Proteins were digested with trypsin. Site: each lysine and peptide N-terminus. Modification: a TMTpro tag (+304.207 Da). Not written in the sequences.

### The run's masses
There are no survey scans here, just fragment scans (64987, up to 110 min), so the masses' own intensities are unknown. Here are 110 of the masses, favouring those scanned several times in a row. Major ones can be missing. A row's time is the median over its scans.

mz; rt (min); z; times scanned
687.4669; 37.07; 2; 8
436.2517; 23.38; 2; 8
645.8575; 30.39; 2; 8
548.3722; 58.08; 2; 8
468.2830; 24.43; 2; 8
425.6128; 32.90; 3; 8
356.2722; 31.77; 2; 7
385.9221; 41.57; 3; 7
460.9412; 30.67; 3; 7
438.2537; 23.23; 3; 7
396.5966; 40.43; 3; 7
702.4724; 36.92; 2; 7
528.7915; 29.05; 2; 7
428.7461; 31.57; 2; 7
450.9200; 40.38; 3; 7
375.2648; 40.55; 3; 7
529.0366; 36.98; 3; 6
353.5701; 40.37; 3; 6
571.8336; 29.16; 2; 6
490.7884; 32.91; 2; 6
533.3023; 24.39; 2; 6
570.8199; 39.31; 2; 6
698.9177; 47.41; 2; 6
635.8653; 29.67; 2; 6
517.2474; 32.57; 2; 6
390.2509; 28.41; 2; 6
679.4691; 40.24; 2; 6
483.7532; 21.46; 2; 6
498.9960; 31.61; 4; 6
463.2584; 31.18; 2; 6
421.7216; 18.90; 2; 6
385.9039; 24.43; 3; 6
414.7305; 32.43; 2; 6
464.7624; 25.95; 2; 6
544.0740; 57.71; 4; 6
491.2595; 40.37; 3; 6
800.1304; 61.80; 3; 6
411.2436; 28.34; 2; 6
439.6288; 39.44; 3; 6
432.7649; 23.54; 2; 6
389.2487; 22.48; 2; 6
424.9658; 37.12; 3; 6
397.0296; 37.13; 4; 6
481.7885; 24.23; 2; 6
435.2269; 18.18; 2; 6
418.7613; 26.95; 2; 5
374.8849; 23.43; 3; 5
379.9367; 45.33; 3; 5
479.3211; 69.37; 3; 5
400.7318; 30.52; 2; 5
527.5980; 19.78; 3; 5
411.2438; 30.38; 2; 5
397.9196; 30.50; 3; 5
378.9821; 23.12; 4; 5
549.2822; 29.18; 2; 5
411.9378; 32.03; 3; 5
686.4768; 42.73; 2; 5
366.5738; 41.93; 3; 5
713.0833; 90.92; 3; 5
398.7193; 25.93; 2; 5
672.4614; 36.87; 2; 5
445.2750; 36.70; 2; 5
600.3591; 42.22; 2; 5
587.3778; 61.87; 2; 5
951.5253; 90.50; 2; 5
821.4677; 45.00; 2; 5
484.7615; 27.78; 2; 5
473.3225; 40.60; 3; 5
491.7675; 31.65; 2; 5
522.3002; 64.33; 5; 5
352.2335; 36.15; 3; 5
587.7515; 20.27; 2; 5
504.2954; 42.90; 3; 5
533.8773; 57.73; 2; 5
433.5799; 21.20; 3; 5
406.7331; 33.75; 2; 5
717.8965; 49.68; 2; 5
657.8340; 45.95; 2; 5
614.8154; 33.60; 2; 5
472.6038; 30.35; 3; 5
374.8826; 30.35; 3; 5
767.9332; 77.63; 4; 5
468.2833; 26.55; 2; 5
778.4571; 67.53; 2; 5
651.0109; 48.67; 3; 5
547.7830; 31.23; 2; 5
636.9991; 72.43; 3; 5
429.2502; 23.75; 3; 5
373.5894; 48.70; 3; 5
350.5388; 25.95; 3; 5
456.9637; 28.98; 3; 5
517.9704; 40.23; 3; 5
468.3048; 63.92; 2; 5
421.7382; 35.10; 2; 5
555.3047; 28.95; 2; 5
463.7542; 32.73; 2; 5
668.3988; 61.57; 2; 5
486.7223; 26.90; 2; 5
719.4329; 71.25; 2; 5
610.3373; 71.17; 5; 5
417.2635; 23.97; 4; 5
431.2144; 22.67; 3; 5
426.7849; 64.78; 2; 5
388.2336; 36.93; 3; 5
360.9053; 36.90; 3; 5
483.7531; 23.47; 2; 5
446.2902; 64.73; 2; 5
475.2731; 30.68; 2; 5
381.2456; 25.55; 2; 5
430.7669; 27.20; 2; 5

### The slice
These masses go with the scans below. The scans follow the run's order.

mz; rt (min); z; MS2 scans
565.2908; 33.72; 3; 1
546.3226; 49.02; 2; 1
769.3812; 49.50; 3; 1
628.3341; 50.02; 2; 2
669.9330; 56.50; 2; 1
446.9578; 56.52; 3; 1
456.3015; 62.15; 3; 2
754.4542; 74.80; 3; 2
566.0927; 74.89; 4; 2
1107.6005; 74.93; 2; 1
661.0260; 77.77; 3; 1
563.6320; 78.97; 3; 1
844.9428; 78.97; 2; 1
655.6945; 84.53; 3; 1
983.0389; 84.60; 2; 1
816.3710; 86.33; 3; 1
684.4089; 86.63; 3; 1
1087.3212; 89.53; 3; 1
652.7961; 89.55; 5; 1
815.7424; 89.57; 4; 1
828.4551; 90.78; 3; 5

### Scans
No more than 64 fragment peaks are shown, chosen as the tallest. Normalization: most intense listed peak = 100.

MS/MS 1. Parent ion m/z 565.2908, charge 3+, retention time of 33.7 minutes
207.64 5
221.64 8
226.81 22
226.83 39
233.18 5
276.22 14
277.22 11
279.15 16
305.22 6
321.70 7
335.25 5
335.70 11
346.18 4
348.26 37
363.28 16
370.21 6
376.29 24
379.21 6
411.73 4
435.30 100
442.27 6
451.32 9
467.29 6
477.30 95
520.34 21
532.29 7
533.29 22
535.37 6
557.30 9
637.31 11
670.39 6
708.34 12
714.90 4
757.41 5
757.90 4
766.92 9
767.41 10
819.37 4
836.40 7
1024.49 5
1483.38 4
Candidates:
- HDLSTQAYQGGGR - 99%
Peak identities: 346.18 [y4]; 637.31 [y6]; 708.34 [y7]; 836.40 [y8]; 1024.49 [y10]; 442.27 [b1]; 221.64 [b1++]; 557.30 [b2]; 279.15 [b2++]; 670.39 [b3]; 335.70 [b3++]; 757.41 [b4]; 379.21 [b4++]; 819.37 [y8-NH3]; 370.21 [b4-H2O++]; 305.22 [cleaved tag]

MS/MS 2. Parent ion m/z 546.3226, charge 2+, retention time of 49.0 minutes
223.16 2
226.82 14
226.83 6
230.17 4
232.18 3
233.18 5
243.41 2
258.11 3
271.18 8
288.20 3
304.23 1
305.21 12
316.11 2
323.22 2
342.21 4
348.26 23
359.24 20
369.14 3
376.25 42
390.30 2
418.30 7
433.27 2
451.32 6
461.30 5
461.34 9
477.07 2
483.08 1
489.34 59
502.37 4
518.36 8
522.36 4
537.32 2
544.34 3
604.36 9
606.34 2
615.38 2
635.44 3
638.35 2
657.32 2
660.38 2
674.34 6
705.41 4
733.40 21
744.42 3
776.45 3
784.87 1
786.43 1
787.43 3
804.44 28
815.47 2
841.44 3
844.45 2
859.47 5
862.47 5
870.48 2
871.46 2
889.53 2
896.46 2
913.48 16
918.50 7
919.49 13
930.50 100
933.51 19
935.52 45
Candidates: no reliable match

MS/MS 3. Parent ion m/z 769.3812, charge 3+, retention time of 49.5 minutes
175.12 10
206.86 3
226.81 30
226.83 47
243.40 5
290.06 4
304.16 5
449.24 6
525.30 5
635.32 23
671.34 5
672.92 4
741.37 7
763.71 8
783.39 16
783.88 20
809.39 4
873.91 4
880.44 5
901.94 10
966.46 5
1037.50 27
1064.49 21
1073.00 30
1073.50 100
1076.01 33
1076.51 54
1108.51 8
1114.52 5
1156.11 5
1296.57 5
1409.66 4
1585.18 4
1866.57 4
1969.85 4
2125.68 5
Candidates:
- GYTDRIGSDAYNQGLSER - 99%
Peak identities: 175.12 [y1]; 304.16 [y2]; 966.46 [y8]; 1037.50 [y9]; 1296.57 [y12]; 1409.66 [y13]; 783.39 [y14++]; 525.30 [b2]; 741.37 [b4]; 449.24 [b5++]; 635.32 [b9++]; 809.39 [b12++]; 901.94 [b14++]; 671.34 [y6-H2O]; 880.44 [b5-NH3]; 763.71 [parent-NH3+++]; 783.88 [y14++ 13C]

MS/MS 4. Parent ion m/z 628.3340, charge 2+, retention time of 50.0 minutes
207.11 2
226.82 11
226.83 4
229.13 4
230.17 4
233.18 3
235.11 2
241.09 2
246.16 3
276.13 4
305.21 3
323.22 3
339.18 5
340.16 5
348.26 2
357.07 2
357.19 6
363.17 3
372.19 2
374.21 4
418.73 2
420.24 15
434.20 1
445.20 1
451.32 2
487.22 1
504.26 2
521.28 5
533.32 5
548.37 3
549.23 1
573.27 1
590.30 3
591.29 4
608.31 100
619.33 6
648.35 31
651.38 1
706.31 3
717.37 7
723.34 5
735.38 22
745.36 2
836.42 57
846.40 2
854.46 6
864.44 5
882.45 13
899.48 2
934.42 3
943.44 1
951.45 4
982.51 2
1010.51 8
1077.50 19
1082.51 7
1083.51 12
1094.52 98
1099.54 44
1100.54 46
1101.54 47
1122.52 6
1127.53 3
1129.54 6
Candidates:
- DIDSFQAR - 98%
Peak identities: 246.16 [y2]; 374.21 [y3]; 521.28 [y4]; 608.31 [y5]; 723.34 [y6]; 836.42 [y7]; 420.24 [b1]; 533.32 [b2]; 648.35 [b3]; 735.38 [b4]; 882.45 [b5]; 1010.51 [b6]; 229.13 [y2-NH3]; 357.19 [y3-NH3]; 504.26 [y4-NH3]; 590.30 [y5-H2O]; 591.29 [y5-NH3]; 706.31 [y6-NH3]; 717.37 [b4-H2O]; 864.44 [b5-H2O]; 854.46 [a5]; 982.51 [a6]; 619.33 [parent-H2O++]; 207.11 [int. SF-CO]; 235.11 [int. SF]; 276.13 [int. FQ]; 363.17 [int. SFQ]; 434.20 [int. SFQA]; 305.21 [cleaved tag]

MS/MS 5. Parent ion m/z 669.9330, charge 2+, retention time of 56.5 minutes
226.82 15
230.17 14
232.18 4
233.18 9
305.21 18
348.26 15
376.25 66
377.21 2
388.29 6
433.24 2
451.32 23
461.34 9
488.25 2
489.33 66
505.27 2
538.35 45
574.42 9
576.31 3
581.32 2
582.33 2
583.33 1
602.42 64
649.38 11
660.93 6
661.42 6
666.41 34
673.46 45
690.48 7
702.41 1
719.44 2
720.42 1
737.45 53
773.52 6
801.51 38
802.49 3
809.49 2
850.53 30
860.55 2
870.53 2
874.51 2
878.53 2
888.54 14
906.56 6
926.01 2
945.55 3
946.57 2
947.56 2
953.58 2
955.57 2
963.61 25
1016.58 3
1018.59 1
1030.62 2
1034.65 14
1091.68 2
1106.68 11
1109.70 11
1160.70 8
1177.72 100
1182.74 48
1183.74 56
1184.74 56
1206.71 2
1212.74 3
Candidates:
- ALLAQSK - 99%
Peak identities: 451.32 [y1]; 538.35 [y2]; 666.41 [y3]; 737.45 [y4]; 850.53 [y5]; 963.61 [y6]; 376.25 [b1]; 489.33 [b2]; 602.42 [b3]; 673.46 [b4]; 801.51 [b5]; 888.54 [b6]; 649.38 [y3-NH3]; 719.44 [y4-H2O]; 720.42 [y4-NH3]; 870.53 [b6-H2O]; 348.26 [a1]; 461.34 [a2]; 574.42 [a3]; 773.52 [a5]; 860.55 [a6]; 660.93 [parent-H2O++]; 661.42 [parent-NH3++]; 305.21 [cleaved tag]

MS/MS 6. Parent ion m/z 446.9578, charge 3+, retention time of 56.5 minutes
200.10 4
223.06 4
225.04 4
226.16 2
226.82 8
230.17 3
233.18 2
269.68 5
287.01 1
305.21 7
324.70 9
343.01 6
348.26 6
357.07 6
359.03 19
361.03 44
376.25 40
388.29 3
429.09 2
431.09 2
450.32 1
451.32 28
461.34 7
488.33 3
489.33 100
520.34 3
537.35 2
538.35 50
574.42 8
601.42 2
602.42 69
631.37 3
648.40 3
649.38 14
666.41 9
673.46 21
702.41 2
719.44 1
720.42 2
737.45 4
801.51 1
Same neutral mass as scan 5, at another charge and at about the same time. Shared peaks include that scan's b2, b3, b4, b5, y1, y2, y3 and y4.
Candidates:
- ALLAQSK - 99%
Peak identities: 451.32 [y1]; 226.16 [y1++]; 538.35 [y2]; 269.68 [y2++]; 666.41 [y3]; 737.45 [y4]; 376.25 [b1]; 489.33 [b2]; 602.42 [b3]; 673.46 [b4]; 801.51 [b5]; 520.34 [y2-H2O]; 648.40 [y3-H2O]; 649.38 [y3-NH3]; 324.70 [y3-H2O++]; 719.44 [y4-H2O]; 720.42 [y4-NH3]; 348.26 [a1]; 461.34 [a2]; 574.42 [a3]; 200.10 [int. AQ]; 305.21 [cleaved tag]

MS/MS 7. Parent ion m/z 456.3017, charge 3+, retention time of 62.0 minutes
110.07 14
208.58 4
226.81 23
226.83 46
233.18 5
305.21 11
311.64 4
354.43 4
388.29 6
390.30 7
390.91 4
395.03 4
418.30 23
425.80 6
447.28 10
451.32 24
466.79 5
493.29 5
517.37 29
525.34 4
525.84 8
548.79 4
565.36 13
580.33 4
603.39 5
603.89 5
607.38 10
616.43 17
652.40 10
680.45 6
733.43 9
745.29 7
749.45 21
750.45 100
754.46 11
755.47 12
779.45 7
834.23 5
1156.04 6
Candidates:
- LVVVSNK - 98%
Peak identities: 451.32 [y1]; 565.36 [y2]; 652.40 [y3]; 418.30 [b1]; 517.37 [b2]; 616.43 [b3]; 466.79 [y6-NH3++]; 390.30 [a1]; 305.21 [cleaved tag]

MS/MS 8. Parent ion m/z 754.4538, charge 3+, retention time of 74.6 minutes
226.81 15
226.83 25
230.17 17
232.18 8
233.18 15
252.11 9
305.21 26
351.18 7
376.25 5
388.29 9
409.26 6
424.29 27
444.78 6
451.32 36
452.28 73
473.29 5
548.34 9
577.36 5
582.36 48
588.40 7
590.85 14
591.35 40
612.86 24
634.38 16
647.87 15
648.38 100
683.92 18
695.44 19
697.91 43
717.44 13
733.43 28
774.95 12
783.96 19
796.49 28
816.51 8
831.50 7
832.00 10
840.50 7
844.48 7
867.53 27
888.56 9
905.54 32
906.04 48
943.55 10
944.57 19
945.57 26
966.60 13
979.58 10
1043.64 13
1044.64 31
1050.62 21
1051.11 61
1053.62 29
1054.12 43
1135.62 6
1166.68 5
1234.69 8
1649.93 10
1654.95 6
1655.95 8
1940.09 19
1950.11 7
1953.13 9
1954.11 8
Candidates:
- FPNKEAVATIMK - 99%
Peak identities: 451.32 [y1]; 582.36 [y2]; 695.44 [y3]; 796.49 [y4]; 867.53 [y5]; 966.60 [y6]; 1166.68 [y8]; 905.54 [y11++]; 452.28 [b1]; 548.34 [b4++]; 612.86 [b5++]; 648.38 [b6++]; 697.91 [b7++]; 733.43 [b8++]; 783.96 [b9++]; 840.50 [b10++]; 774.95 [b9-H2O++]; 831.50 [b10-H2O++]; 832.00 [b10-NH3++]; 424.29 [a1]; 844.48 [int. PNKEA]; 943.55 [int. PNKEAV]; 305.21 [cleaved tag]; 906.04 [y11++ 13C]

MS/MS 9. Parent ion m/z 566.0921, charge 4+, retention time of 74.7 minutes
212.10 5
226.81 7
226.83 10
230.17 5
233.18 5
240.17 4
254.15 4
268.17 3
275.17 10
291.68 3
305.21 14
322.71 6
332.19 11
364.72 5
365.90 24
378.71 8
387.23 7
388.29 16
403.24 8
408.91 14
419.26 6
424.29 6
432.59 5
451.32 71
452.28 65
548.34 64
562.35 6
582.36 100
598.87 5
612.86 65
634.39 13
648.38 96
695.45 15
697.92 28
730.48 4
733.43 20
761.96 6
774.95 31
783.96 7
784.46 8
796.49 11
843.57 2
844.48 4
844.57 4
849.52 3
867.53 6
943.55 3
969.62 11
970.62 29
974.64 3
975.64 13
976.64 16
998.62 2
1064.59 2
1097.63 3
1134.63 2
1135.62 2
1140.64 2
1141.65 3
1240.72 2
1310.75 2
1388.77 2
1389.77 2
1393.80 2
Same neutral mass as scan 8, in a different charge state and at about the same time. Recurring here: scan 8's b7++, b8++, b9++, y1, y2, y3, y4 and y5.
Candidates:
- FPNKEAVATIMK - 99%
Peak identities: 451.32 [y1]; 582.36 [y2]; 291.68 [y2++]; 695.45 [y3]; 796.49 [y4]; 867.53 [y5]; 452.28 [b1]; 548.34 [b4++]; 612.86 [b5++]; 648.38 [b6++]; 697.92 [b7++]; 733.43 [b8++]; 783.96 [b9++]; 849.52 [y5-H2O]; 774.95 [b9-H2O++]; 424.29 [a1]; 212.10 [int. PN]; 562.35 [int. KE]; 844.48 [int. PNKEA]; 943.55 [int. PNKEAV]; 305.21 [cleaved tag]; 784.46 [b9++ 13C]

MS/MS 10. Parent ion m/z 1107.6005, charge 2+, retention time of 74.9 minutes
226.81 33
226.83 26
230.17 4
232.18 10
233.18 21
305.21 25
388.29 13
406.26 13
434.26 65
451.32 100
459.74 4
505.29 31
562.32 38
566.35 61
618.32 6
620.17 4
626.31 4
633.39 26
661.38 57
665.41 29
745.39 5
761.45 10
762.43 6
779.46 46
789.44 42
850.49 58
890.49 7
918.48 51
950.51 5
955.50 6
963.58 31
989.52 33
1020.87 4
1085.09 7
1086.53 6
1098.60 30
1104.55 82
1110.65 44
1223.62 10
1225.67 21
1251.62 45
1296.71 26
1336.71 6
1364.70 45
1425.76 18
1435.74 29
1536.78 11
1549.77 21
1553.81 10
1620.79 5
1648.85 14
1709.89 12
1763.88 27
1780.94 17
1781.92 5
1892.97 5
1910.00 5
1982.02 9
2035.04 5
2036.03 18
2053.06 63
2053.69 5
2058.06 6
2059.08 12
Candidates:
- EAGVQEADFLANVDK - 99%
Peak identities: 451.32 [y1]; 566.35 [y2]; 665.41 [y3]; 779.46 [y4]; 850.49 [y5]; 963.58 [y6]; 1110.65 [y7]; 1225.67 [y8]; 1296.71 [y9]; 1425.76 [y10]; 1553.81 [y11]; 1709.89 [y13]; 1780.94 [y14]; 434.26 [b1]; 505.29 [b2]; 562.32 [b3]; 661.38 [b4]; 789.44 [b5]; 918.48 [b6]; 989.52 [b7]; 1104.55 [b8]; 1251.62 [b9]; 1364.70 [b10]; 1435.74 [b11]; 1549.77 [b12]; 1648.85 [b13]; 1763.88 [b14]; 761.45 [y4-H2O]; 762.43 [y4-NH3]; 1536.78 [y11-NH3]; 1086.53 [b8-H2O]; 406.26 [a1]; 633.39 [a4]; 890.49 [a6]; 1223.62 [a9]; 1336.71 [a10]; 1098.60 [parent-H2O++]; 305.21 [cleaved tag]

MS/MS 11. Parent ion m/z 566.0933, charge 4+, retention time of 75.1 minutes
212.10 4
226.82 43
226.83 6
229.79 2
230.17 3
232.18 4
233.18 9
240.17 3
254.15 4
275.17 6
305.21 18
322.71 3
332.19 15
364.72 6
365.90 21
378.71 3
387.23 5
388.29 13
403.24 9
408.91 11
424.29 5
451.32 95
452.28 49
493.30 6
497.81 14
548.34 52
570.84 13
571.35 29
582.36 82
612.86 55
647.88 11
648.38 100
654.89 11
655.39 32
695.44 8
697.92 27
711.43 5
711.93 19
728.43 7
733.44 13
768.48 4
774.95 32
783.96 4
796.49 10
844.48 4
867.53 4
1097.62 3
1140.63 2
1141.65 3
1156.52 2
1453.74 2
The same neutral mass as scan 8, in a different charge state and at about the same time. The peaks in common include that scan's b7++, b8++, b9++, y1, y2, y3, y4 and y5.
Candidates:
- FPNKEAVATIMK - 99%
Peak identities: 451.32 [y1]; 582.36 [y2]; 695.44 [y3]; 796.49 [y4]; 867.53 [y5]; 452.28 [b1]; 548.34 [b4++]; 612.86 [b5++]; 648.38 [b6++]; 697.92 [b7++]; 733.44 [b8++]; 783.96 [b9++]; 774.95 [b9-H2O++]; 424.29 [a1]; 212.10 [int. PN]; 844.48 [int. PNKEA]; 305.21 [cleaved tag]

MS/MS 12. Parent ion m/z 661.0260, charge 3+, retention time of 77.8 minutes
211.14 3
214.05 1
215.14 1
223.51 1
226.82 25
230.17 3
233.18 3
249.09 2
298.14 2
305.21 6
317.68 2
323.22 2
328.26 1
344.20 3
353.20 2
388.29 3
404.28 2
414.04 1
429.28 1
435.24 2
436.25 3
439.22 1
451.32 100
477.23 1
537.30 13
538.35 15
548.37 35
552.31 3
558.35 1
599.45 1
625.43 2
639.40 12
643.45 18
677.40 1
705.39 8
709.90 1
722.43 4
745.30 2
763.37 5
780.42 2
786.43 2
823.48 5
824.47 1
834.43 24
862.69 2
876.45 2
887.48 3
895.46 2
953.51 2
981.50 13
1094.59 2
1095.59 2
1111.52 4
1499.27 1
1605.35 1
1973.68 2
Candidates:
- MTPAEFITM[Oxidation]TSK - 99%
Peak identities: 451.32 [y1]; 538.35 [y2]; 639.40 [y3]; 786.43 [y4]; 887.48 [y5]; 436.25 [b1]; 537.30 [b2]; 705.39 [b4]; 834.43 [b5]; 981.50 [b6]; 1094.59 [b7]; 722.43 [y4-CH4SO]; 823.48 [y5-CH4SO]; 435.24 [y5-H2O++]; 677.40 [a4]; 953.51 [a6]; 215.14 [int. IT]; 249.09 [int. TM[Oxidation]]; 298.14 [int. PAE]; 305.21 [cleaved tag]; 1095.59 [b7 13C]

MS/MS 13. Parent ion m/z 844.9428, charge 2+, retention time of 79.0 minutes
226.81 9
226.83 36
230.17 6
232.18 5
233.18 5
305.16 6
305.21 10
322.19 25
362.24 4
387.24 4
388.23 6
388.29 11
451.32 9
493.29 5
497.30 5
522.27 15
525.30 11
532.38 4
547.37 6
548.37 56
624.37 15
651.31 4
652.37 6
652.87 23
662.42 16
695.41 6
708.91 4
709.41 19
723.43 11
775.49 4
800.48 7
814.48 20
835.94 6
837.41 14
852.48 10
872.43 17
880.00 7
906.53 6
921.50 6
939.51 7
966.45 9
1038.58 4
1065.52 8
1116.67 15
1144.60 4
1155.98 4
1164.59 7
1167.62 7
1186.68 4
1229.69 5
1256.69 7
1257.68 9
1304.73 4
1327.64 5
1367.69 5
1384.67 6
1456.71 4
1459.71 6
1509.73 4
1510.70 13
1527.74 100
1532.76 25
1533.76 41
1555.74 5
Candidates:
- GYVVESVEAEFR - 99%
Peak identities: 322.19 [y2]; 522.27 [y4]; 651.31 [y5]; 837.41 [y7]; 966.45 [y8]; 1065.52 [y9]; 1164.59 [y10]; 1327.64 [y11]; 362.24 [b1]; 525.30 [b2]; 624.37 [b3]; 723.43 [b4]; 852.48 [b5]; 939.51 [b6]; 1038.58 [b7]; 1167.62 [b8]; 1367.69 [b10]; 305.16 [y2-NH3]; 921.50 [b6-H2O]; 497.30 [a2]; 835.94 [parent-H2O++]; 305.21 [cleaved tag]
Another precursor seems to contribute: STYTDKLPLMINPK, 3+, precursor 845.17. Ions: 451.32 [y1]; 493.29 [b2]; 548.37 [y2]; 662.42 [y3]; 872.43 [b5]; 906.53 [y5]; 1116.67 [y7]; 1304.73 [b6]

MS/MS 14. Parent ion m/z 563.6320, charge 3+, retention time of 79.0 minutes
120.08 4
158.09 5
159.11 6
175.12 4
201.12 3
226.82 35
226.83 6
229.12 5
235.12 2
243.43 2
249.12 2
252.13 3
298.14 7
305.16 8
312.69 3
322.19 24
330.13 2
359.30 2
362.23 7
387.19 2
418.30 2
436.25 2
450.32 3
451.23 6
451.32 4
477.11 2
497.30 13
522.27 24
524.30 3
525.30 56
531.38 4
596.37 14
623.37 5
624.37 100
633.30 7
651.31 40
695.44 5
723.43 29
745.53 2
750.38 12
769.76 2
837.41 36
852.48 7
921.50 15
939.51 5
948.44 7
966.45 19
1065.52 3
The same neutral mass as scan 13, in a different charge state and at about the same time. Shared peaks include that scan's b5, b6, y2, y4, y5, y7, y8 and y9.
Candidates:
- GYVVESVEAEFR - 99%
Peak identities: 175.12 [y1]; 322.19 [y2]; 451.23 [y3]; 522.27 [y4]; 651.31 [y5]; 750.38 [y6]; 837.41 [y7]; 966.45 [y8]; 1065.52 [y9]; 362.23 [b1]; 525.30 [b2]; 624.37 [b3]; 723.43 [b4]; 852.48 [b5]; 939.51 [b6]; 158.09 [y1-NH3]; 305.16 [y2-NH3]; 633.30 [y5-H2O]; 948.44 [y8-H2O]; 921.50 [b6-H2O]; 497.30 [a2]; 596.37 [a3]; 695.44 [a4]; 201.12 [int. VE-CO]; 229.12 [int. VE]; 330.13 [int. EAE]; 387.19 [int. SVEA]; 120.08 [immonium F]

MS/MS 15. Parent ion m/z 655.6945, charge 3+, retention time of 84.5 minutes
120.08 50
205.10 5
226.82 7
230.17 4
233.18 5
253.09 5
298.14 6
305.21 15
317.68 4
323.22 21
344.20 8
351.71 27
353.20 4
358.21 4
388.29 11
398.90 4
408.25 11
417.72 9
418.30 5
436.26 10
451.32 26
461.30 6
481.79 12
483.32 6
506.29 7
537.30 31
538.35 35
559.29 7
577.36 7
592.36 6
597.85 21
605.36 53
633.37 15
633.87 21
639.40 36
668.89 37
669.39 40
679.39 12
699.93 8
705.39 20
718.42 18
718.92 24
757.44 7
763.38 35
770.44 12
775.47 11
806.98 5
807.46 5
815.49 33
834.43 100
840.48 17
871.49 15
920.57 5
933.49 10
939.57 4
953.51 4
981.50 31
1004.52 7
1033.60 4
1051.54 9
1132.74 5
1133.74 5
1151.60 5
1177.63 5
Relative to scan 12, this peptide measures about 15.99 Da lighter. The peaks in common include that scan's b1, b2, b4, b5, b6, y1, y2 and y3. Shifted by that mass: scan 12's y4 to 770.44, y5 to 871.49.
Candidates:
- MTPAEFITMTSK - 99%
Peak identities: 451.32 [y1]; 538.35 [y2]; 639.40 [y3]; 770.44 [y4]; 871.49 [y5]; 436.26 [b1]; 537.30 [b2]; 705.39 [b4]; 834.43 [b5]; 981.50 [b6]; 1177.63 [b8-H2O]; 953.51 [a6]; 298.14 [int. PAE]; 120.08 [immonium F]; 305.21 [cleaved tag]

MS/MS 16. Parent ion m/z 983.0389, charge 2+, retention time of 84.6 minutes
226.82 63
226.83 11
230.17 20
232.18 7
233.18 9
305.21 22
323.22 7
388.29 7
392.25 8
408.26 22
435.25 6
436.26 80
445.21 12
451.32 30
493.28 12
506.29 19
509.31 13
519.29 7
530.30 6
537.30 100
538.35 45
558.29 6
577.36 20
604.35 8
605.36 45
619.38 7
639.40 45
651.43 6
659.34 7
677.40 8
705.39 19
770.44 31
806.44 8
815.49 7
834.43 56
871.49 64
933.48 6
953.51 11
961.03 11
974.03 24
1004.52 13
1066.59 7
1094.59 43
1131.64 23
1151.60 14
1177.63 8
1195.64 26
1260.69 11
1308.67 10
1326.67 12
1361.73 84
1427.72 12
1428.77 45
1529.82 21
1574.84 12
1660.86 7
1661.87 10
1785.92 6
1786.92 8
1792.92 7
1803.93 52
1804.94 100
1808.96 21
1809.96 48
Same neutral mass as scan 15, in a different charge state and at about the same time. Recurring here: scan 15's b2, b4, b5, y1, y2, y3, y4 and y5.
Candidates:
- MTPAEFITMTSK - 99%
Peak identities: 451.32 [y1]; 538.35 [y2]; 639.40 [y3]; 770.44 [y4]; 871.49 [y5]; 1131.64 [y7]; 1260.69 [y8]; 1428.77 [y10]; 1529.82 [y11]; 436.26 [b1]; 537.30 [b2]; 705.39 [b4]; 834.43 [b5]; 1094.59 [b7]; 1195.64 [b8]; 1326.67 [b9]; 1427.72 [b10]; 519.29 [b2-H2O]; 1177.63 [b8-H2O]; 1308.67 [b9-H2O]; 408.26 [a1]; 509.31 [a2]; 677.40 [a4]; 806.44 [a5]; 1066.59 [a7]; 974.03 [parent-H2O++]; 445.21 [int. PAEF]; 558.29 [int. PAEFI]; 659.34 [int. PAEFIT]; 305.21 [cleaved tag]

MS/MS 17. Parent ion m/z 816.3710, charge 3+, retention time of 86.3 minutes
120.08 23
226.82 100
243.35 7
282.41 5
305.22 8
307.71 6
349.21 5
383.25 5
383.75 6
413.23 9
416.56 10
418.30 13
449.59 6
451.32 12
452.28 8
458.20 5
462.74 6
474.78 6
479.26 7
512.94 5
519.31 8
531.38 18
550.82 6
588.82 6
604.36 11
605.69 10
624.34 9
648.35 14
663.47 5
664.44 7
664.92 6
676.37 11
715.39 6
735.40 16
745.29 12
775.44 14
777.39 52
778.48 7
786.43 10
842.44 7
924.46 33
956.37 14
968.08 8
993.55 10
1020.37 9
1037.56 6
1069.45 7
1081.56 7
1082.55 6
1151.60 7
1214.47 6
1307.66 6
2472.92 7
Candidates:
- DVEEFLNYLDDM[Oxidation]DDTHR - 99%
Peak identities: 413.23 [y3]; 1020.37 [y8]; 519.31 [b2]; 648.35 [b3]; 777.39 [b4]; 924.46 [b5]; 1037.56 [b6]; 1151.60 [b7]; 956.37 [y8-CH4SO]; 1069.45 [y9-CH4SO]; 120.08 [immonium F]; 305.22 [cleaved tag]

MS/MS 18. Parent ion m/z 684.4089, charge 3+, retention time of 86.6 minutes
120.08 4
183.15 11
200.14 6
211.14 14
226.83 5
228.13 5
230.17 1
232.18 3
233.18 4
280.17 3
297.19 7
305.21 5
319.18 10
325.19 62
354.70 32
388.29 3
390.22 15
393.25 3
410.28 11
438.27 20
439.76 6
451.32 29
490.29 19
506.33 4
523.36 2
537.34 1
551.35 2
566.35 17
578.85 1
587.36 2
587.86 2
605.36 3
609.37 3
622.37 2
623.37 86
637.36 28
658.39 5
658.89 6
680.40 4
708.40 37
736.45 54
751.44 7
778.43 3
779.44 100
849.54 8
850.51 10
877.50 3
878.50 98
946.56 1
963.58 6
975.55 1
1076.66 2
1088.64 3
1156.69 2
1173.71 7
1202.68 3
Candidates:
- GQFAAVPLNILGDK - 99%
Peak identities: 451.32 [y1]; 566.35 [y2]; 623.37 [y3]; 736.45 [y4]; 849.54 [y5]; 963.58 [y6]; 1076.66 [y7]; 1173.71 [y8]; 587.36 [y8++]; 490.29 [b2]; 637.36 [b3]; 708.40 [b4]; 779.44 [b5]; 878.50 [b6]; 1088.64 [b8]; 1202.68 [b9]; 605.36 [y3-H2O]; 946.56 [y6-NH3]; 1156.69 [y8-NH3]; 578.85 [y8-NH3++]; 609.37 [a3]; 680.40 [a4]; 751.44 [a5]; 850.51 [a6]; 183.15 [int. PL-CO]; 200.14 [int. LN-CO]; 211.14 [int. PL]; 228.13 [int. LN]; 325.19 [int. PLN]; 438.27 [int. PLNI]; 551.35 [int. PLNIL]; 120.08 [immonium F]; 305.21 [cleaved tag]; 587.86 [y8++ 13C]

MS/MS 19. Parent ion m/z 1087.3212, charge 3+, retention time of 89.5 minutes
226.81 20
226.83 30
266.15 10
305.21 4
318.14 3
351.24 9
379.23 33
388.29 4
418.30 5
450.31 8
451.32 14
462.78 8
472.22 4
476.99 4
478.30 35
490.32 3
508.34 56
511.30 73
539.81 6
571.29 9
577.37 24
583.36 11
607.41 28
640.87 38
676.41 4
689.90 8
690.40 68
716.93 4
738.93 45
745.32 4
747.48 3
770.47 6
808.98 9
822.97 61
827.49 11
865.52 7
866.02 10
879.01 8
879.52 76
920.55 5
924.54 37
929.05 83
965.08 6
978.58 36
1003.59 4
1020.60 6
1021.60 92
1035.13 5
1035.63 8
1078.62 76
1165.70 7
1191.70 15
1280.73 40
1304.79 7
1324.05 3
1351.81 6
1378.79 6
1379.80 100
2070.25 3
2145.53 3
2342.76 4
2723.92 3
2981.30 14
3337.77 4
Candidates:
- LKEADDVPPAIVVLIGPPGYVGK - 99%
Peak identities: 451.32 [y1]; 508.34 [y2]; 607.41 [y3]; 770.47 [y4]; 827.49 [y5]; 924.54 [y6]; 462.78 [y6++]; 1021.60 [y7]; 511.30 [y7++]; 1078.62 [y8]; 539.81 [y8++]; 1191.70 [y9]; 1304.79 [y10]; 418.30 [b1]; 490.32 [b3++]; 1165.70 [b5]; 583.36 [b5++]; 1280.73 [b6]; 640.87 [b6++]; 1379.80 [b7]; 690.40 [b7++]; 738.93 [b8++]; 822.97 [b10++]; 879.52 [b11++]; 929.05 [b12++]; 978.58 [b13++]; 1035.13 [b14++]; 1351.81 [a7]; 266.15 [int. PPA]; 318.14 [int. PGY]; 379.23 [int. PPAI]; 478.30 [int. PPAIV]; 571.29 [int. PPGYVG]; 577.37 [int. PPAIVV]; 305.21 [cleaved tag]; 1035.63 [b14++ 13C]

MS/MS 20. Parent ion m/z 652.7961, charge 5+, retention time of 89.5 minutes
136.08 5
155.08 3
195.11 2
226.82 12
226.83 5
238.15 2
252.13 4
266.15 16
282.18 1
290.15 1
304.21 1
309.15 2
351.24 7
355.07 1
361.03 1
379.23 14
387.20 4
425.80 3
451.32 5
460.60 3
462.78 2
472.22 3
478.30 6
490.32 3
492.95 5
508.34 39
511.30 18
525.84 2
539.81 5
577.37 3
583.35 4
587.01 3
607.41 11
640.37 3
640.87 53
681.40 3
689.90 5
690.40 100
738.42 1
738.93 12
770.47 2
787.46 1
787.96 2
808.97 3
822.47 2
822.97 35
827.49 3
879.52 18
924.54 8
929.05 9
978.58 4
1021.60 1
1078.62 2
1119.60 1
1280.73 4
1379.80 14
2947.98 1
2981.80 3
The same neutral mass as scan 19, at another charge and at about the same time. Recurring here: scan 19's y4, y5, y6, y6++, y7, y7++, y8 and y8++.
Candidates:
- LKEADDVPPAIVVLIGPPGYVGK - 99%
Peak identities: 451.32 [y1]; 508.34 [y2]; 607.41 [y3]; 304.21 [y3++]; 770.47 [y4]; 827.49 [y5]; 924.54 [y6]; 462.78 [y6++]; 1021.60 [y7]; 511.30 [y7++]; 1078.62 [y8]; 539.81 [y8++]; 425.80 [b2++]; 490.32 [b3++]; 525.84 [b4++]; 583.35 [b5++]; 1280.73 [b6]; 640.87 [b6++]; 1379.80 [b7]; 690.40 [b7++]; 738.93 [b8++]; 787.46 [b9++]; 822.97 [b10++]; 879.52 [b11++]; 929.05 [b12++]; 978.58 [b13++]; 681.40 [b7-H2O++]; 155.08 [int. GP]; 195.11 [int. PP]; 252.13 [int. GPP]; 266.15 [int. PPA]; 282.18 [int. PAI]; 309.15 [int. GPPG]; 379.23 [int. PPAI]; 478.30 [int. PPAIV]; 577.37 [int. PPAIVV]; 136.08 [immonium Y]; 787.96 [b9++ 13C]

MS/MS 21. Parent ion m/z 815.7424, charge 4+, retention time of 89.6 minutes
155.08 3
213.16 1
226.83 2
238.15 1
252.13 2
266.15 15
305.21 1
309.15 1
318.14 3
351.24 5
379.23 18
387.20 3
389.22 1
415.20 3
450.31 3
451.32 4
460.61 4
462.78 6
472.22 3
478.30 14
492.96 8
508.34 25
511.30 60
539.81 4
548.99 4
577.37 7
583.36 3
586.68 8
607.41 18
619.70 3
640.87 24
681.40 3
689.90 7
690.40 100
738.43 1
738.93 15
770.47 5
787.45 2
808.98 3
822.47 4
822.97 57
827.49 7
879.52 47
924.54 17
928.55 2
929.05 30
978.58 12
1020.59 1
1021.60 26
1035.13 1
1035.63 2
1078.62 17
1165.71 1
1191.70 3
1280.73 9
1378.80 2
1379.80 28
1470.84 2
The same neutral mass as scan 19, in a different charge state and at about the same time. The peaks in common include that scan's y5, y6, y6++, y7, y7++, y8, y8++ and y9.
Candidates:
- LKEADDVPPAIVVLIGPPGYVGK - 99%
Peak identities: 451.32 [y1]; 508.34 [y2]; 607.41 [y3]; 770.47 [y4]; 827.49 [y5]; 924.54 [y6]; 462.78 [y6++]; 1021.60 [y7]; 511.30 [y7++]; 1078.62 [y8]; 539.81 [y8++]; 1191.70 [y9]; 1165.71 [b5]; 583.36 [b5++]; 1280.73 [b6]; 640.87 [b6++]; 1379.80 [b7]; 690.40 [b7++]; 738.93 [b8++]; 787.45 [b9++]; 822.97 [b10++]; 879.52 [b11++]; 929.05 [b12++]; 978.58 [b13++]; 1035.13 [b14++]; 681.40 [b7-H2O++]; 155.08 [int. GP]; 213.16 [int. IV]; 252.13 [int. GPP]; 266.15 [int. PPA]; 309.15 [int. GPPG]; 318.14 [int. PGY]; 379.23 [int. PPAI]; 415.20 [int. PPGY]; 478.30 [int. PPAIV]; 577.37 [int. PPAIVV]; 305.21 [cleaved tag]; 1035.63 [b14++ 13C]

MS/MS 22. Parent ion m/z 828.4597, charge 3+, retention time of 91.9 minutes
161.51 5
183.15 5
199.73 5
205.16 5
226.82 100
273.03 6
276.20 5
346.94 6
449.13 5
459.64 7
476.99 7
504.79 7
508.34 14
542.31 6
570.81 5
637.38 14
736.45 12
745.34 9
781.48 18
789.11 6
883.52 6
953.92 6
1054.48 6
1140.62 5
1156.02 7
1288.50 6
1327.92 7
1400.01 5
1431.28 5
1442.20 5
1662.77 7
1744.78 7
Candidates:
- ISYISTGGGAFLEFVEGK - 90%
Peak identities: 508.34 [y2]; 637.38 [y3]; 736.45 [y4]; 883.52 [y5]; 781.48 [b4]; 1140.62 [b9]

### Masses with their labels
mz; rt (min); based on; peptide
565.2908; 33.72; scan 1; HDLSTQAYQGGGR
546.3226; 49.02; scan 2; unassigned
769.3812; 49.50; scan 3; GYTDRIGSDAYNQGLSER
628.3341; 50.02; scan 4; DIDSFQAR
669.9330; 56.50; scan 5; ALLAQSK
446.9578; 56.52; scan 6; ALLAQSK
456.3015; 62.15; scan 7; LVVVSNK
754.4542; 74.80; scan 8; FPNKEAVATIMK
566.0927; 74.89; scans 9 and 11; FPNKEAVATIMK
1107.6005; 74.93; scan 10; EAGVQEADFLANVDK
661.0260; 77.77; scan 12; MTPAEFITM[Oxidation]TSK
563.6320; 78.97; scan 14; GYVVESVEAEFR
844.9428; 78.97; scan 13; GYVVESVEAEFR
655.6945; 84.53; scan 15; MTPAEFITMTSK
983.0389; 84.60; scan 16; MTPAEFITMTSK
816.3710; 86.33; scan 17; DVEEFLNYLDDM[Oxidation]DDTHR
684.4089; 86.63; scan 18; GQFAAVPLNILGDK
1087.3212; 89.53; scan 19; LKEADDVPPAIVVLIGPPGYVGK
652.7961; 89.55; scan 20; LKEADDVPPAIVVLIGPPGYVGK
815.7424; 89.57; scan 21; LKEADDVPPAIVVLIGPPGYVGK
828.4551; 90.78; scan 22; ISYISTGGGAFLEFVEGK